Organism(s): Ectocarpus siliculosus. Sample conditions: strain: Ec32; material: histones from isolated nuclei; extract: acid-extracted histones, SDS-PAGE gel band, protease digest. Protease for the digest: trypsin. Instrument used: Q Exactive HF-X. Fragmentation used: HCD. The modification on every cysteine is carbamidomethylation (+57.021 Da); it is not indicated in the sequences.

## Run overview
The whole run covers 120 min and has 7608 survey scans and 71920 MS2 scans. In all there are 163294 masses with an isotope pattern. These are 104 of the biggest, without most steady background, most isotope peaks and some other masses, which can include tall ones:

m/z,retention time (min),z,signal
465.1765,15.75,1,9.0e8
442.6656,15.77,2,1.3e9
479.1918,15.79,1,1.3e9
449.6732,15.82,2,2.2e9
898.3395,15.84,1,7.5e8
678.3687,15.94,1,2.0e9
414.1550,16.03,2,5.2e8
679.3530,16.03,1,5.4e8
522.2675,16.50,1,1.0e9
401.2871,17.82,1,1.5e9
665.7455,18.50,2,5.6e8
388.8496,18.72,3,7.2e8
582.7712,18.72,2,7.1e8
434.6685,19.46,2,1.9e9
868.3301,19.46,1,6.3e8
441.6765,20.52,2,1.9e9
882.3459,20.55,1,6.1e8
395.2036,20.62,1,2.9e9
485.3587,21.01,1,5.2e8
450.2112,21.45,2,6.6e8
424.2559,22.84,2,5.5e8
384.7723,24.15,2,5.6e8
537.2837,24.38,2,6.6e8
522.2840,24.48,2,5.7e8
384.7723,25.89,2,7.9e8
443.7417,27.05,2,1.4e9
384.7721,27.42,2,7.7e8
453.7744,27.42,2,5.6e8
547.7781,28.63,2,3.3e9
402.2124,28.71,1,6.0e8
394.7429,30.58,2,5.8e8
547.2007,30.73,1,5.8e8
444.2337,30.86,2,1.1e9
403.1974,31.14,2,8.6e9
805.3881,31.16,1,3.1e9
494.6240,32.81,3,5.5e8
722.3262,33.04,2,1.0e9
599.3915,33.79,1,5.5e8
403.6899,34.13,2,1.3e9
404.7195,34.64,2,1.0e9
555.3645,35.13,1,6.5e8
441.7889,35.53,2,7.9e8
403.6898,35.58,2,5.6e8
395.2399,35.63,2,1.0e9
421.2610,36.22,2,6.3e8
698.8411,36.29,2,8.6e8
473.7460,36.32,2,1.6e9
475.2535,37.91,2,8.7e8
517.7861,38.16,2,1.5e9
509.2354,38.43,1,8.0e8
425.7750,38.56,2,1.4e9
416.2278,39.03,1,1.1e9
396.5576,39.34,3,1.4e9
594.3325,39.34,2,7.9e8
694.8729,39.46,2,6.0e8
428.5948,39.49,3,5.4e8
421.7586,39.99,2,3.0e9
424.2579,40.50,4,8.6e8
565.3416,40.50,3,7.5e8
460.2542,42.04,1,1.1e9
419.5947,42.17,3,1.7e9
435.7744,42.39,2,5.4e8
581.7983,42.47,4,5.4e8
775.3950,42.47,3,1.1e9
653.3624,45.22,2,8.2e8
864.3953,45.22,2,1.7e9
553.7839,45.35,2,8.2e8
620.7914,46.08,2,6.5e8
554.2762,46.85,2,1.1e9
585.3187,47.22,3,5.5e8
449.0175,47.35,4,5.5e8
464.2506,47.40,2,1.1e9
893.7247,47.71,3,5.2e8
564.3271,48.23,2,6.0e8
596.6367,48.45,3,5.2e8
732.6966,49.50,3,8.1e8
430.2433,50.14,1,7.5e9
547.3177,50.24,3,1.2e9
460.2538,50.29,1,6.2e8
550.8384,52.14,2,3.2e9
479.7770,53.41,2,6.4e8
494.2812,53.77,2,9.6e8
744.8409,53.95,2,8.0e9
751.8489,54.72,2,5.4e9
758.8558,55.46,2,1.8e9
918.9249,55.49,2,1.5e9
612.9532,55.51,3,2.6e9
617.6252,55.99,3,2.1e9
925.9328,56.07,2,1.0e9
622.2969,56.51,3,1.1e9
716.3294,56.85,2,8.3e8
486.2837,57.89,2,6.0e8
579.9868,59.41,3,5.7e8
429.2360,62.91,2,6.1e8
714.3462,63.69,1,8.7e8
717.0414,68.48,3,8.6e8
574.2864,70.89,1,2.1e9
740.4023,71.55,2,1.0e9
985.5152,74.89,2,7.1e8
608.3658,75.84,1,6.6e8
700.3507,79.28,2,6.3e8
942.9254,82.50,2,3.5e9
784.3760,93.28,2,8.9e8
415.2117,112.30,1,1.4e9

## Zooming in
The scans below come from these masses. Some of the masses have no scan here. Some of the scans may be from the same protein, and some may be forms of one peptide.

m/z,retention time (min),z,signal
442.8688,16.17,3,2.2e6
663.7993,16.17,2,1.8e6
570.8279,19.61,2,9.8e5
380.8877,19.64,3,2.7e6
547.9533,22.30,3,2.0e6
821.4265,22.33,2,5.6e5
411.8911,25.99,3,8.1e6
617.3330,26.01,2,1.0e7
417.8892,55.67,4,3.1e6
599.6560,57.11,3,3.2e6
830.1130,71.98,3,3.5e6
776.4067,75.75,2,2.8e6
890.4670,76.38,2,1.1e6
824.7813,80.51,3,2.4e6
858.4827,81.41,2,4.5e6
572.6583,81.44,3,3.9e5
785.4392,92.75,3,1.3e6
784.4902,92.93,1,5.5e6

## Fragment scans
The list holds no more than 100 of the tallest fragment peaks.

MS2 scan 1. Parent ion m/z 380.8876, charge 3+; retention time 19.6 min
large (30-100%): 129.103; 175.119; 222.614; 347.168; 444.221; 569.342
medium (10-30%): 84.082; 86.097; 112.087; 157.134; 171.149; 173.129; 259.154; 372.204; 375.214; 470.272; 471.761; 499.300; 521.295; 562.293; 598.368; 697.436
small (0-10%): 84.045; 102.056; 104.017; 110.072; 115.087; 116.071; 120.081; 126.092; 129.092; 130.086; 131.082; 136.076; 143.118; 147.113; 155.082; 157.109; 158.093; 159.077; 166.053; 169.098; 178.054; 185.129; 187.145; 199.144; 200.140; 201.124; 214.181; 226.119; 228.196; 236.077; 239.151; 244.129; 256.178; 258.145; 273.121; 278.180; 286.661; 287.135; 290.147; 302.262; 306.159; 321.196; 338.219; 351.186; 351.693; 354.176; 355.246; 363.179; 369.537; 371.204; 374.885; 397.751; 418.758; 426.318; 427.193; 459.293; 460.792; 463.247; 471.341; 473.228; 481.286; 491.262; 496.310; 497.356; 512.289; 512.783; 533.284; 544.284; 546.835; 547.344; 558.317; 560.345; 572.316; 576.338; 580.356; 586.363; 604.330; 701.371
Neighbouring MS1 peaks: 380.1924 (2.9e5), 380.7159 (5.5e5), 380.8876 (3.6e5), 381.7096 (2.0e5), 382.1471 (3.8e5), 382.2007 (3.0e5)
Annotated peaks: imm. K-NH3 (84.082); imm. R-NH3 (112.087); PG internal (155.082); y1-H2O (157.109); y1-NH3 (158.093); a2 (171.149); y1 (175.119); b2 (199.144); y4++ (222.614); DK internal (244.129); VR internal (256.178); y2-NH3 (273.121); y5++ (286.661); y2 (290.147); b3-NH3 (338.219); y3 (347.168); b3 (355.246); RVD internal (371.204); precursor-H2O+++ (374.885); precursor-NH3+++ (375.214); b7++ (397.751); y4-NH3 (427.193); y4 (444.221); y8-NH3++ (463.247); VRVD internal (470.272); y8++ (471.761); RVDK internal (499.300); y9-H2O++ (512.289); y9-NH3++ (512.783); y9++ (521.295); b5 (569.342); y5 (572.316); b6 (697.436)
Likeliest peptide: VVRVDKPGDR, very strong, 99%
Source protein: peptidylprolyl isomerase (Esi_0176_0065, D8LGT5)

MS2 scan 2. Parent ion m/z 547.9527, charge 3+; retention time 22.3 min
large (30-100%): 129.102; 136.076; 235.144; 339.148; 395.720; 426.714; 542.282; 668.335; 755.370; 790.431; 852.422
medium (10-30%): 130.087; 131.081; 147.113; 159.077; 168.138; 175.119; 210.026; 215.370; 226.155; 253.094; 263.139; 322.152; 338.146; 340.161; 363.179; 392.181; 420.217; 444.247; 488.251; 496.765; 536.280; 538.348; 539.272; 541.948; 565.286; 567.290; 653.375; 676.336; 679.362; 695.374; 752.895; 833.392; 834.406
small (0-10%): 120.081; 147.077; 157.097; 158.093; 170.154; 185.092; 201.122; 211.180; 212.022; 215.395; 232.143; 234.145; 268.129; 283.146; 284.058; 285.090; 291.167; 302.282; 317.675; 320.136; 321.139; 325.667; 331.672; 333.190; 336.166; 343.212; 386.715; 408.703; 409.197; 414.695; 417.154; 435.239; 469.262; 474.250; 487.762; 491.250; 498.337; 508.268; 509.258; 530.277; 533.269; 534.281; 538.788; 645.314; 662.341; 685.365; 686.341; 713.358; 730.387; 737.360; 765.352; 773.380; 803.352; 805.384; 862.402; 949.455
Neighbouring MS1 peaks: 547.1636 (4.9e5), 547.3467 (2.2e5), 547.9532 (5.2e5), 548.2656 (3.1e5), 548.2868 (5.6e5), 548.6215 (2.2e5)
Annotated peaks: imm. F (120.081); VG-CO internal (129.102); GT-CO internal (131.081); VG internal (157.097); y1-NH3 (158.093); GT internal (159.077); y1 (175.119); PS internal (185.092); PK internal (226.155); b2 (253.094); b5++ (283.146); y6-H2O++ (325.667); b6++ (331.672); y3 (333.190); b7-H2O++ (386.715); b7++ (395.720); b3 (409.197); y4 (420.217); y8++ (426.714); b8-H2O++ (435.239); b8++ (444.247); b9++ (487.762); b4 (508.268); y10-H2O++ (530.277); precursor-H2O+++ (541.948); precursor-NH3+++ (542.282); b5 (565.286); y5 (567.290); b6-NH3 (645.314); b6 (662.341); y6 (668.335); y7-H2O (737.360); y14++ (752.895); y7 (755.370); b7 (790.431); y8-H2O (834.406); y8 (852.422)
Likeliest peptide: HDRVGPKPSTFSGTR, very strong, 99%
Source protein: peptidylprolyl isomerase (Esi_0176_0065, D8LGT5)

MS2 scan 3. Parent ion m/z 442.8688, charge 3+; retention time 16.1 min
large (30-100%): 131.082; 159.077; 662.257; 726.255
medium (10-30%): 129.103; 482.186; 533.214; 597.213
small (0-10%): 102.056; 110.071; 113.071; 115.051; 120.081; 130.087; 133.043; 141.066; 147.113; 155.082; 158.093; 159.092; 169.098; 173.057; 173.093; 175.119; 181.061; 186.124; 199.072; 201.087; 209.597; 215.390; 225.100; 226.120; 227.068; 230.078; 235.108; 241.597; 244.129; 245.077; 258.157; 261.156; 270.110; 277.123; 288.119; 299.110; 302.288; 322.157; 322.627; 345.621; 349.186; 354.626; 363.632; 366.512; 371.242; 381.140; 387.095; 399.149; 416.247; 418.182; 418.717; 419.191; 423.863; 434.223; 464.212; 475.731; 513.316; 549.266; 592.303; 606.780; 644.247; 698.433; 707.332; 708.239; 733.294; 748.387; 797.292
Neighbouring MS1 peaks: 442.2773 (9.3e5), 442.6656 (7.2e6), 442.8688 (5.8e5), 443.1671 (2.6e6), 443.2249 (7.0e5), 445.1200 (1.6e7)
Annotated peaks: b2 (115.051); imm. F (120.081); y1-NH3 (158.093); y1 (175.119); b3 (230.078); y3 (349.186); y9+++ (366.512); y11+++ (423.863); y4 (464.212); y8++ (475.731); y9++ (549.266); y5 (592.303); y10++ (606.780); y6 (707.332)
Likeliest peptide: GGDFDKDKDSSR, strong, 90%
Source protein: peptidylprolyl isomerase (Esi_0176_0065, D8LGT5)

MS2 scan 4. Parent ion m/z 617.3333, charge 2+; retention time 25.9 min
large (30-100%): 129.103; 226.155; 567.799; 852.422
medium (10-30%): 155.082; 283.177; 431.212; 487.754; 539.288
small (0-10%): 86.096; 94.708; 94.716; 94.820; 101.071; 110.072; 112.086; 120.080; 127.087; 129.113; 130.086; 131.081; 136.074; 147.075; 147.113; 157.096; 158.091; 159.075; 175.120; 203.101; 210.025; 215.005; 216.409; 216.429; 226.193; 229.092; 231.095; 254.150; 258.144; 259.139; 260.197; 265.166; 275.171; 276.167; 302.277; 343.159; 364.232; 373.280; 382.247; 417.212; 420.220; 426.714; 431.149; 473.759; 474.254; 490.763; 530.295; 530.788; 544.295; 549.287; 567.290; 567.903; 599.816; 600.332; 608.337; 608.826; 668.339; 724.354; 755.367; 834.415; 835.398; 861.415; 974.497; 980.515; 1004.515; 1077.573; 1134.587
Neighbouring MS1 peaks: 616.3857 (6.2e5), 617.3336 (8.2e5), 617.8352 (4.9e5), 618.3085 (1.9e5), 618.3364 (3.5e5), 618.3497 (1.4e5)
Against scan 2, this peptide measures about 408.18 Da lighter. Shared peaks include scan 2's y1, y4, y5, y6, y7, y8 and y8++. Moved by the same mass: that scan's b5 to 157.096 (b2 here), b6 to 254.150 (b3 here), b7 to 382.247 (b4 here).
Annotated peaks: imm. R-NH3 (112.086); imm. F (120.080); GP-CO internal (127.087); a2 (129.103); imm. R (129.113); GT-CO internal (131.081); GP internal (155.082); b2 (157.096); y1-NH3 (158.091); GT internal (159.075); y1 (175.120); a3 (226.155); b3 (254.150); y2-NH3 (259.139); y2 (276.167); GPK internal (283.177); b4-H2O (364.232); b4 (382.247); y4 (420.220); y8++ (426.714); y9++ (490.763); y10++ (539.288); y5 (567.290); y11++ (567.799); precursor-NH3++ (608.826); y6 (668.339); y7 (755.367); y8-H2O (834.415); y8-NH3 (835.398); y8 (852.422); y9 (980.515); y10 (1077.573); y11 (1134.587)
Likeliest peptide: VGPKPSTFSGTR, very strong, 99%
Source protein: peptidylprolyl isomerase (Esi_0176_0065, D8LGT5)

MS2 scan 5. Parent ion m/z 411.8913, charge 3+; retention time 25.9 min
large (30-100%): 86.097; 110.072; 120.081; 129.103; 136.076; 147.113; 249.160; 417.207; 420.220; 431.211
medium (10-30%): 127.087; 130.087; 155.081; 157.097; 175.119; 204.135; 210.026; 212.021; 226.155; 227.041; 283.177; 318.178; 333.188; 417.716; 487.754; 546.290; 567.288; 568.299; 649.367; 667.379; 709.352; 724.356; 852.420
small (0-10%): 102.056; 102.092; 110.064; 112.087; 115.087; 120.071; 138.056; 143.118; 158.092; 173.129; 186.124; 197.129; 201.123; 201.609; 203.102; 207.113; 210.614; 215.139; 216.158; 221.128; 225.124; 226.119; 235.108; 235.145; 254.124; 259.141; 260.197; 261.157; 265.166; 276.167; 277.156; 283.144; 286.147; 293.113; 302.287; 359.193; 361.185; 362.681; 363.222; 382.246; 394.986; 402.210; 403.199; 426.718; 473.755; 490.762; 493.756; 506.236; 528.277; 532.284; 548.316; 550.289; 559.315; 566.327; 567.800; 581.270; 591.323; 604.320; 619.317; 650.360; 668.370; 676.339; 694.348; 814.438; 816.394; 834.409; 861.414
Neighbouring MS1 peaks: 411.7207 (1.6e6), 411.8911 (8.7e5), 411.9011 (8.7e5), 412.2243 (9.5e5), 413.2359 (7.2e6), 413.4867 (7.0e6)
The same neutral mass as scan 4, at another charge and at about the same time. Shared peaks include that scan's y1, y2, y4, y5, y8, y8++, y9++ and y11++.
Annotated peaks: imm. R-NH3 (112.087); imm. F (120.081); a2 (129.103); b2 (157.097); y1-NH3 (158.092); y1 (175.119); y4-H2O++ (201.609); y4++ (210.614); a3 (226.155); y2-NH3 (259.141); y2 (276.167); GPK internal (283.177); y3 (333.188); b4 (382.246); y4-H2O (402.210); y4 (420.220); y8++ (426.718); y9++ (490.762); b6-H2O (548.316); b6 (566.327); y5 (567.288); y11++ (567.800); y11++ isotope (568.299); b7-H2O (649.367); b7 (667.379); y8-H2O (834.409); y8 (852.420)
Likeliest peptide: VGPKPSTFSGTR, very strong, 99%
Source protein: peptidylprolyl isomerase (Esi_0176_0065, D8LGT5)

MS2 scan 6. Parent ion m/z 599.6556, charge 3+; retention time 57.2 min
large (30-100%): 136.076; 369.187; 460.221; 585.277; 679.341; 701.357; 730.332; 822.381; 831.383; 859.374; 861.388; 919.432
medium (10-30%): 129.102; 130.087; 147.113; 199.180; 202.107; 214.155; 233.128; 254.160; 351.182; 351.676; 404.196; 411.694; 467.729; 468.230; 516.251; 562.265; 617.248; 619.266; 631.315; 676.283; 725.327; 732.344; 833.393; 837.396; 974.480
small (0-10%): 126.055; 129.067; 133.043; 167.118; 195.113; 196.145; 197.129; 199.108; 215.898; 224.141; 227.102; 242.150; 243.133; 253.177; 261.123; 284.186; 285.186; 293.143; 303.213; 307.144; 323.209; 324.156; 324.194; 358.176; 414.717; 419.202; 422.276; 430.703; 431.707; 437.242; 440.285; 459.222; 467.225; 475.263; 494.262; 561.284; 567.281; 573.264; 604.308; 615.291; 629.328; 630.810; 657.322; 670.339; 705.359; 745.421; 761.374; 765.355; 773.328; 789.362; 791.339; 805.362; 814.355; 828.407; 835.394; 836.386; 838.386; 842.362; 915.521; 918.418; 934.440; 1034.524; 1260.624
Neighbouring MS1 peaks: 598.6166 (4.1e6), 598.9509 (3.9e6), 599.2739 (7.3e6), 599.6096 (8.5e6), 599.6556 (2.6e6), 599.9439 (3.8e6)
Annotated peaks: y1-H2O (129.102); y1-NH3 (130.087); imm. Y (136.076); y1 (147.113); a2 (214.155); b2-H2O (224.141); b2 (242.150); y2 (303.213); b3-H2O (323.209); PPE internal (324.156); b3-NH3 (324.194); y6++ (351.182); b4-H2O (422.276); PPEL internal (437.242); b4 (440.285); y4 (475.263); PPELG internal (494.262); y5 (604.308); y11++ (630.810); y11++ isotope (631.315); PPELGY internal (657.322); y12-H2O++ (670.339); y12++ (679.341); y6 (701.357); b7-H2O (745.421); b9-H2O (915.521); y9 (1034.524); y11 (1260.624)
Likeliest peptide: QIVVPPELGYPEGDRK, very strong, 99%
Source protein: peptidylprolyl isomerase (Esi_0176_0065, D8LGT5)

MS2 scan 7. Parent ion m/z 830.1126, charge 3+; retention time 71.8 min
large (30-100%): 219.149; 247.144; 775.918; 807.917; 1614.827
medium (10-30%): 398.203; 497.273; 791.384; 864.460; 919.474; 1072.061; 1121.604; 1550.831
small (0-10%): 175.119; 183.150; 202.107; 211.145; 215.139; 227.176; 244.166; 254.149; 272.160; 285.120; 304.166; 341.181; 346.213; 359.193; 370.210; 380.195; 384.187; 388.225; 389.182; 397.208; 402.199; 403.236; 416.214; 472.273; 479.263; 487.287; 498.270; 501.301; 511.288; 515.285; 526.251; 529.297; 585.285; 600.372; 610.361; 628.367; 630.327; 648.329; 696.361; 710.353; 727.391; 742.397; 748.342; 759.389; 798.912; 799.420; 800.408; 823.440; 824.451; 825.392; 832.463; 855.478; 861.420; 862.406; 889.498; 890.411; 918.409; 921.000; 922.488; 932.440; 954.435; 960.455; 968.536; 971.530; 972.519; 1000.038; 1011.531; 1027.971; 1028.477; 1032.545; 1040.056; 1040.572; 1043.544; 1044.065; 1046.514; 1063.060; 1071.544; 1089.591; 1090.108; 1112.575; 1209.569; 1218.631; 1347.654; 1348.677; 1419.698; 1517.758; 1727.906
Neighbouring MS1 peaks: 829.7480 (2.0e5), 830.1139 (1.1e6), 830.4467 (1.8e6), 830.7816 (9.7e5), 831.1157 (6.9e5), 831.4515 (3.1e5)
Annotated peaks: y1 (175.119); IP-CO internal (183.150); IP internal (211.145); TI internal (215.139); a2 (219.149); II internal (227.176); b2 (247.144); GTI-H2O internal (254.149); GTI internal (272.160); b3 (346.213); SGTI internal (359.193); y4 (388.225); PGLE internal (397.208); b4 (403.236); PGLEE internal (526.251); b7-H2O (630.327); b7 (648.329); y15-CH4SO++ (727.391); y15++ (759.389); y16-CH4SO++ (775.918); y8 (791.384); y16-H2O++ (798.912); y16-H2O++ isotope (799.420); y16++ (807.917); precursor-NH3+++ (824.451); y17-CH4SO++ (832.463); y9-CH4SO (855.478); y17++ (864.460); y9 (919.474); y18++ (921.000); y19++ (971.530); y20++ (1000.038); y10 (1032.545); y21++ (1043.544); y22-H2O++ (1063.060); y22++ (1072.061); y11 (1089.591); y23-H2O++ (1112.575); y23++ (1121.604); y12 (1218.631); y13 (1347.654); y15 (1517.758); y16-CH4SO (1550.831); y16 (1614.827); y17 (1727.906)
Likeliest peptide: FVVGSGTIIPGLEEGIKGM(+15.99)QAGGVR, very strong, 99%
Source protein: peptidylprolyl isomerase (Esi_0176_0065, D8LGT5)

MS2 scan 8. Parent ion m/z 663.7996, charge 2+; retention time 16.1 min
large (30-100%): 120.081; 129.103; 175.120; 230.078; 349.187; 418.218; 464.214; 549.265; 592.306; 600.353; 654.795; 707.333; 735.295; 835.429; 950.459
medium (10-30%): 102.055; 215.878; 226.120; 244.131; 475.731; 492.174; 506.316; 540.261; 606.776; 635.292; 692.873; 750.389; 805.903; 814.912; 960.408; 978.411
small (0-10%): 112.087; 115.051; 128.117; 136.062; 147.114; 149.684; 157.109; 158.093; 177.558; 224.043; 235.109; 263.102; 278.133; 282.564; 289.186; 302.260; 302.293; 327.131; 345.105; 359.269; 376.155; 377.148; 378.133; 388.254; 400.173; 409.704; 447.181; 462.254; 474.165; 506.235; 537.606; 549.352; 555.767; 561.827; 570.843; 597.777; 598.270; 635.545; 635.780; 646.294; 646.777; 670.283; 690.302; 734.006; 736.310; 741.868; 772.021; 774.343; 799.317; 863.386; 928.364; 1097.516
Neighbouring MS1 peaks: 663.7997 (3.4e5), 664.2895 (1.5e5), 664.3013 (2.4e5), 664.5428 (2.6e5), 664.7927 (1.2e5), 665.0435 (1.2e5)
The same neutral mass as scan 3, at another charge and at about the same time. Recurring here: scan 3's y1, y3, y4, y5, y6, y8++, y9++ and y10++.
Annotated peaks: imm. R-NH3 (112.087); b2 (115.051); imm. F (120.081); y1-H2O (157.109); y1-NH3 (158.093); y1 (175.120); b3 (230.078); DF-CO internal (235.109); DK internal (244.131); DF internal (263.102); y3 (349.187); b4 (377.148); DFD internal (378.133); y7-NH3++ (409.704); y7++ (418.218); y4-NH3 (447.181); y4 (464.214); b5-H2O (474.165); y8++ (475.731); b5 (492.174); y9-H2O++ (540.261); y9++ (549.265); y5 (592.306); y10-H2O++ (597.777); y10-NH3++ (598.270); y10++ (606.776); y11++ (635.292); precursor-H2O++ (654.795); y6-NH3 (690.302); y6 (707.333); b7 (735.295); y7 (835.429); b8 (863.386); y8 (950.459); b9-H2O (960.408); b9 (978.411); y9 (1097.516)
Likeliest peptide: GGDFDKDKDSSR, very strong, 99%
Source protein: peptidylprolyl isomerase (Esi_0176_0065, D8LGT5)

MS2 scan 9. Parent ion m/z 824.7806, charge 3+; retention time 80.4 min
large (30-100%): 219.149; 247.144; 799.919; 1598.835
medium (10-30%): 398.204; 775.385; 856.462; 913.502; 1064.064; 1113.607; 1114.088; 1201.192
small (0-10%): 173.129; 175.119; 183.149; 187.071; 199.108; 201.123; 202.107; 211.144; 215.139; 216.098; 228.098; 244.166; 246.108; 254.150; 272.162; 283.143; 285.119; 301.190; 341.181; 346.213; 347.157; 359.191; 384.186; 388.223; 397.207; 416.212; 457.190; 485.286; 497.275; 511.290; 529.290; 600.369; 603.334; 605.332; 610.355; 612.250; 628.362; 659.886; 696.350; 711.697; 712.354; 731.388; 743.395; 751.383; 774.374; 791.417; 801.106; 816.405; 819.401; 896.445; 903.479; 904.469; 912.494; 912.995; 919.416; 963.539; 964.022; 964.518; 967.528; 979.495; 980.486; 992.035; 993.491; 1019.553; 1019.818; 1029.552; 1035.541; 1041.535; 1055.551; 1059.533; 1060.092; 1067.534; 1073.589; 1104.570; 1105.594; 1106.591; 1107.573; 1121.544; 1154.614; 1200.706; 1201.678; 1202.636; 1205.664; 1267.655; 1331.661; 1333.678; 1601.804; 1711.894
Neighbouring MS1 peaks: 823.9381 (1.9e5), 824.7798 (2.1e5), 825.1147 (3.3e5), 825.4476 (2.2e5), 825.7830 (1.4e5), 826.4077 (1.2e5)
Compared with scan 7, this peptide measures about 16.00 Da lighter. Shared peaks include scan 7's b2, b3, y1 and y4. Shifted by that mass: scan 7's y8 to 775.385, y9 to 903.479, y11 to 1073.589, y12 to 1202.636, y13 to 1331.661.
Annotated peaks: y1 (175.119); IP-CO internal (183.149); EG internal (187.071); IP internal (211.144); TI internal (215.139); a2 (219.149); SGT-H2O internal (228.098); SGT internal (246.108); b2 (247.144); GTI-H2O internal (254.150); GTI internal (272.162); b3 (346.213); SGTI internal (359.191); y4 (388.223); PGLE internal (397.207); b8-H2O (743.395); y15++ (751.383); y8 (775.385); y16-NH3++ (791.417); y16++ (799.919); y17++ (856.462); y9 (903.479); y18++ (912.995); y18++ isotope (913.502); y19++ (963.539); y20++ (992.035); y21++ (1035.541); y22-NH3++ (1055.551); y22++ (1064.064); y11 (1073.589); y23++ (1113.607); y24-NH3++ (1154.614); y12 (1202.636); y13 (1331.661); y16 (1598.835); y17 (1711.894)
Likeliest peptide: FVVGSGTIIPGLEEGIKGMQAGGVR, very strong, 99%
Source protein: peptidylprolyl isomerase (Esi_0176_0065, D8LGT5)

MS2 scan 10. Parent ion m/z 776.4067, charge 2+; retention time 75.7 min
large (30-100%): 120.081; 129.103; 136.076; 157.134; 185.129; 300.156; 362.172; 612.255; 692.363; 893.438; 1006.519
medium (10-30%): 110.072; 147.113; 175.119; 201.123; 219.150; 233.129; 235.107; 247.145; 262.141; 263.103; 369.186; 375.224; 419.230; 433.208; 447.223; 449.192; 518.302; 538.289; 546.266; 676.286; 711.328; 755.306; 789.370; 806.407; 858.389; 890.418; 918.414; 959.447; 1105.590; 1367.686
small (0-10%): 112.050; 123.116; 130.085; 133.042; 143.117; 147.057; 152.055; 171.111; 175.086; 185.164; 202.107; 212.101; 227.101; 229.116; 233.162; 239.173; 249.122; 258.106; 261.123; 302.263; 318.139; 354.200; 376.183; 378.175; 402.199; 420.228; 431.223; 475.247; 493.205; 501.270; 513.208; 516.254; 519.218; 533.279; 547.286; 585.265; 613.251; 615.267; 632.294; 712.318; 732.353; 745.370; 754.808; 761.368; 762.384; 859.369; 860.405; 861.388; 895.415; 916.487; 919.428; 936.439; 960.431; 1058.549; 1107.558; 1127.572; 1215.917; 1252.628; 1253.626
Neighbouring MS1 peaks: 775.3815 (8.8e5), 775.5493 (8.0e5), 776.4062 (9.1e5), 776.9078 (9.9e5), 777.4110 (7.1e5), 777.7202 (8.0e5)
Annotated peaks: imm. F (120.081); y1-H2O (129.103); y1-NH3 (130.085); imm. Y (136.076); y1 (147.113); a2 (157.134); b2 (185.129); LS internal (201.123); NP internal (212.101); FV-CO internal (219.150); LD internal (229.116); DF-CO internal (235.107); FV internal (247.145); y2 (262.141); DF internal (263.103); b3 (300.156); DFV internal (362.172); y3 (375.224); a4 (419.230); b4 (447.223); y4 (538.289); y6 (692.363); y7 (806.407); y8 (893.438); y9 (1006.519); y10 (1105.590); y12 (1367.686)
Likeliest peptide: ALDFVLSNPGYIDK, very strong, 99%
Source protein: peptidylprolyl isomerase (Esi_0176_0065, D8LGT5)

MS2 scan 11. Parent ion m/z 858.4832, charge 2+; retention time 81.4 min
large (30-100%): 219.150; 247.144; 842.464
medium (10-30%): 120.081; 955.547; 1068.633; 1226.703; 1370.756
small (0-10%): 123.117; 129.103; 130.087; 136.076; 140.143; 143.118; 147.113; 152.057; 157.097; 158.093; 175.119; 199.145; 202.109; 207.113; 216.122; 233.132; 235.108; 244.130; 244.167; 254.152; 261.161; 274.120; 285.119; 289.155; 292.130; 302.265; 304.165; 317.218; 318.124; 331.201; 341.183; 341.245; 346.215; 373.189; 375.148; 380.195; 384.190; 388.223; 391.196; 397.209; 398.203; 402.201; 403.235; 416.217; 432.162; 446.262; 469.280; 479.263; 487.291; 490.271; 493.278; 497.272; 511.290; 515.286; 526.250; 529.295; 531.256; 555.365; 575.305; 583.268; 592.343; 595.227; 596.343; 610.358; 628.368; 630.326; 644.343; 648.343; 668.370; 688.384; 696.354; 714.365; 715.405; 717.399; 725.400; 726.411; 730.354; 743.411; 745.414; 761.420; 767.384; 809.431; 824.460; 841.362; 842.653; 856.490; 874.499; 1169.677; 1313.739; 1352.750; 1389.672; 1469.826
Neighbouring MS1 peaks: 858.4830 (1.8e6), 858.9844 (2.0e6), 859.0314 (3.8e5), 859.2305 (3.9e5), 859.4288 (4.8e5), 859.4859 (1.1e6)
Against scan 9, this peptide measures about 756.37 Da lighter. Recurring here: scan 9's b2 and b3. Moved by the same mass: that scan's y9 to 147.113 (y1 here), y11 to 317.218 (y3 here), y12 to 446.262 (y4 here), y13 to 575.305 (y5 here), y16 to 842.464 (y8 here).
Annotated peaks: imm. F (120.081); y1-H2O (129.103); y1-NH3 (130.087); y1 (147.113); VG internal (157.097); VV internal (199.145); a2 (219.150); VGS internal (244.130); b2 (247.144); y3 (317.218); b3 (346.215); PGLE internal (397.209); b4 (403.235); y4 (446.262); b5 (490.271); PGLEE internal (526.250); y5 (575.305); b7-H2O (630.326); b7 (648.343); y6 (688.384); y15-H2O++ (726.411); b8-H2O (743.411); y7 (745.414); b8 (761.420); y8-H2O (824.460); y8 (842.464); b9-H2O (856.490); b9 (874.499); y9 (955.547); y10 (1068.633); y11 (1169.677); y12 (1226.703); y13 (1313.739); y14-H2O (1352.750); y14 (1370.756); y15 (1469.826)
Likeliest peptide: FVVGSGTIIPGLEEGIK, very strong, 99%
Source protein: peptidylprolyl isomerase (Esi_0176_0065, D8LGT5)

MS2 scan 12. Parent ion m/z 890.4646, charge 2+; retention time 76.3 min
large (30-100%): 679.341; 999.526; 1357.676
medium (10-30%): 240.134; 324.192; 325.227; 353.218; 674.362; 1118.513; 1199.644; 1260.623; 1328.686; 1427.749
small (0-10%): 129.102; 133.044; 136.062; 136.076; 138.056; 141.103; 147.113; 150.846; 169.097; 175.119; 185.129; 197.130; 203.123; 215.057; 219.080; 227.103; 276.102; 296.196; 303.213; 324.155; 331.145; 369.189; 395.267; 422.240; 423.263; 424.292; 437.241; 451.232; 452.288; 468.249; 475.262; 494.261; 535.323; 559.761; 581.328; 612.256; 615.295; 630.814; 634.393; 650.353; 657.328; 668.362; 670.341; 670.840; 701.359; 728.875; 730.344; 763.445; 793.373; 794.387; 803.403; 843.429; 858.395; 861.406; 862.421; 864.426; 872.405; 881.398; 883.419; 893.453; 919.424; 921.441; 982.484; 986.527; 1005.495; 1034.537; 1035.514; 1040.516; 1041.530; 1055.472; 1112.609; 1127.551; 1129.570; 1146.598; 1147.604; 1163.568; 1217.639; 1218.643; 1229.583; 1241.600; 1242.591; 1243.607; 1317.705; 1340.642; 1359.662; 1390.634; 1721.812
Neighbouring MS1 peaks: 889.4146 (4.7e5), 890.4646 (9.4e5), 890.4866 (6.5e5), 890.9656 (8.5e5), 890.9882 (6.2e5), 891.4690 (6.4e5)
Relative to scan 6, the neutral mass is about 17.03 Da lighter. The peaks in common include that scan's y1, y2, y4, y6, y9, y11, y11++ and y12++. Shifted by that mass: that scan's b4 to 423.263.
Annotated peaks: y1-H2O (129.102); imm. Y (136.076); y1 (147.113); a2 (197.130); PE internal (227.103); a3 (296.196); y2 (303.213); PPE internal (324.155); b3 (324.192); a4 (395.267); b4 (423.263); PPEL internal (437.241); y4 (475.262); PPELG internal (494.261); y11++ (630.814); PPELGY internal (657.328); y12-H2O++ (670.341); y12-H2O++ isotope (670.840); y12++ (679.341); y6 (701.359); y13++ (728.875); y7 (864.426); y8 (921.441); y9 (1034.537); y10 (1163.568); y11-NH3 (1243.607); y11 (1260.623); y12-NH3 (1340.642); y12 (1357.676)
Likeliest peptide: (-17.03)-QIVVPPELGYPEGDRK, very strong, 99%
Source protein: peptidylprolyl isomerase (Esi_0176_0065, D8LGT5)

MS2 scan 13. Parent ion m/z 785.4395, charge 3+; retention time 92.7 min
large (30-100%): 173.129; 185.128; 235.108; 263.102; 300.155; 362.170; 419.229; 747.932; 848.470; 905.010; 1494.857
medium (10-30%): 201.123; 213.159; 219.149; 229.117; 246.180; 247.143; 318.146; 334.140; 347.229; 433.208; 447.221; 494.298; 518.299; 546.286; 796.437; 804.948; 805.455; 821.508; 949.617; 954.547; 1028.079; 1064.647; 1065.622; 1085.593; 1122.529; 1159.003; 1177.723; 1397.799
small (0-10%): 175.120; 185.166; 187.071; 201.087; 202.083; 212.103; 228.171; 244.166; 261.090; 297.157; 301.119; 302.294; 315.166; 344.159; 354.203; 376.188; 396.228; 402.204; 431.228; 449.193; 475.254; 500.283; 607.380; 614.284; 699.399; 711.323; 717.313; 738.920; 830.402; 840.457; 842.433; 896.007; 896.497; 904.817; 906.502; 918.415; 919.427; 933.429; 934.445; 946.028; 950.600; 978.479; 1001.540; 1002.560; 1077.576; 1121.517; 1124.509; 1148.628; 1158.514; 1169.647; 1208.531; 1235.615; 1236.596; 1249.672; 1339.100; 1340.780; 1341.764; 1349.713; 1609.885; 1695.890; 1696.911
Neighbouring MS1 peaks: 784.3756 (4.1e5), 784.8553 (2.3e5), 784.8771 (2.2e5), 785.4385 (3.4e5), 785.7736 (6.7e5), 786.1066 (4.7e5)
Against scan 10, the neutral mass is about 802.50 Da heavier. The peaks in common include scan 10's b2, b3 and b4. Moved by the same mass: that scan's y1 to 949.617 (y8 here), y2 to 1064.647 (y9 here), y3 to 1177.723 (y10 here), y4 to 1340.780 (y11 here), y6 to 1494.857 (y13 here).
Annotated peaks: LS-CO internal (173.129); b2 (185.128); VL-CO internal (185.166); LS internal (201.123); SN internal (202.083); NP internal (212.103); VL internal (213.159); FV-CO internal (219.149); y2-H2O (228.171); LD internal (229.117); DF-CO internal (235.108); y2 (246.180); FV internal (247.143); DF internal (263.102); LSN-H2O internal (297.157); b3 (300.155); LSN internal (315.166); PGY internal (318.146); y3 (347.229); DFV internal (362.170); LDF internal (376.188); a4 (419.229); PGYI internal (431.228); b4 (447.221); LDFV internal (475.254); y4 (494.298); a5 (518.299); b5 (546.286); y5 (607.380); y12++ (699.399); y13-H2O++ (738.920); y13++ (747.932); y14-NH3++ (796.437); y14++ (804.948); y14++ isotope (805.455); y7 (821.508); b8-H2O (842.433); y15++ (848.470); y16-H2O++ (896.007); y16-NH3++ (896.497); y16++ (905.010); y17-NH3++ (946.028); y8 (949.617); y17++ (954.547); y18++ (1028.079); y9 (1064.647); y19++ (1085.593); y10 (1177.723); y11 (1340.780); y12 (1397.799); y13 (1494.857)
Likeliest peptide: ALDFVLSNPGYIDKTLLFTVK, very strong, 99%
Source protein: peptidylprolyl isomerase (Esi_0176_0065, D8LGT5)

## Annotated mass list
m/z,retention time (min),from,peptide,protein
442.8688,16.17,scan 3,GGDFDKDKDSSR,peptidylprolyl isomerase (D8LGT5)
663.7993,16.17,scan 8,GGDFDKDKDSSR,peptidylprolyl isomerase (D8LGT5)
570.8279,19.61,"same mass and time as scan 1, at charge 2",VVRVDKPGDR,peptidylprolyl isomerase (D8LGT5)
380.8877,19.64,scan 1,VVRVDKPGDR,peptidylprolyl isomerase (D8LGT5)
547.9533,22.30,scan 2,HDRVGPKPSTFSGTR,peptidylprolyl isomerase (D8LGT5)
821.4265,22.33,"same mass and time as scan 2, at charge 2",HDRVGPKPSTFSGTR,peptidylprolyl isomerase (D8LGT5)
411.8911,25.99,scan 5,VGPKPSTFSGTR,peptidylprolyl isomerase (D8LGT5)
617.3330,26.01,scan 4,VGPKPSTFSGTR,peptidylprolyl isomerase (D8LGT5)
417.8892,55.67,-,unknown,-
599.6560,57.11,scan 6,QIVVPPELGYPEGDRK,peptidylprolyl isomerase (D8LGT5)
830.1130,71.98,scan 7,FVVGSGTIIPGLEEGIKGM(+15.99)QAGGVR,peptidylprolyl isomerase (D8LGT5)
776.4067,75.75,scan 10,ALDFVLSNPGYIDK,peptidylprolyl isomerase (D8LGT5)
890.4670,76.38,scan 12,(-17.03)-QIVVPPELGYPEGDRK,peptidylprolyl isomerase (D8LGT5)
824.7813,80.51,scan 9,FVVGSGTIIPGLEEGIKGMQAGGVR,peptidylprolyl isomerase (D8LGT5)
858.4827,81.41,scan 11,FVVGSGTIIPGLEEGIK,peptidylprolyl isomerase (D8LGT5)
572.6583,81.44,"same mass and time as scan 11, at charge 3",FVVGSGTIIPGLEEGIK,peptidylprolyl isomerase (D8LGT5)
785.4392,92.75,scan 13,ALDFVLSNPGYIDKTLLFTVK,peptidylprolyl isomerase (D8LGT5)
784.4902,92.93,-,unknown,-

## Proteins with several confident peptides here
- Scans 1, 2, 3, 4, 5, 6, 7, 8, 9, 10, 11, 12 and 13: 9 peptides of peptidylprolyl isomerase (Esi_0176_0065, D8LGT5). These scans cover residues 179-277 of its 283 residues.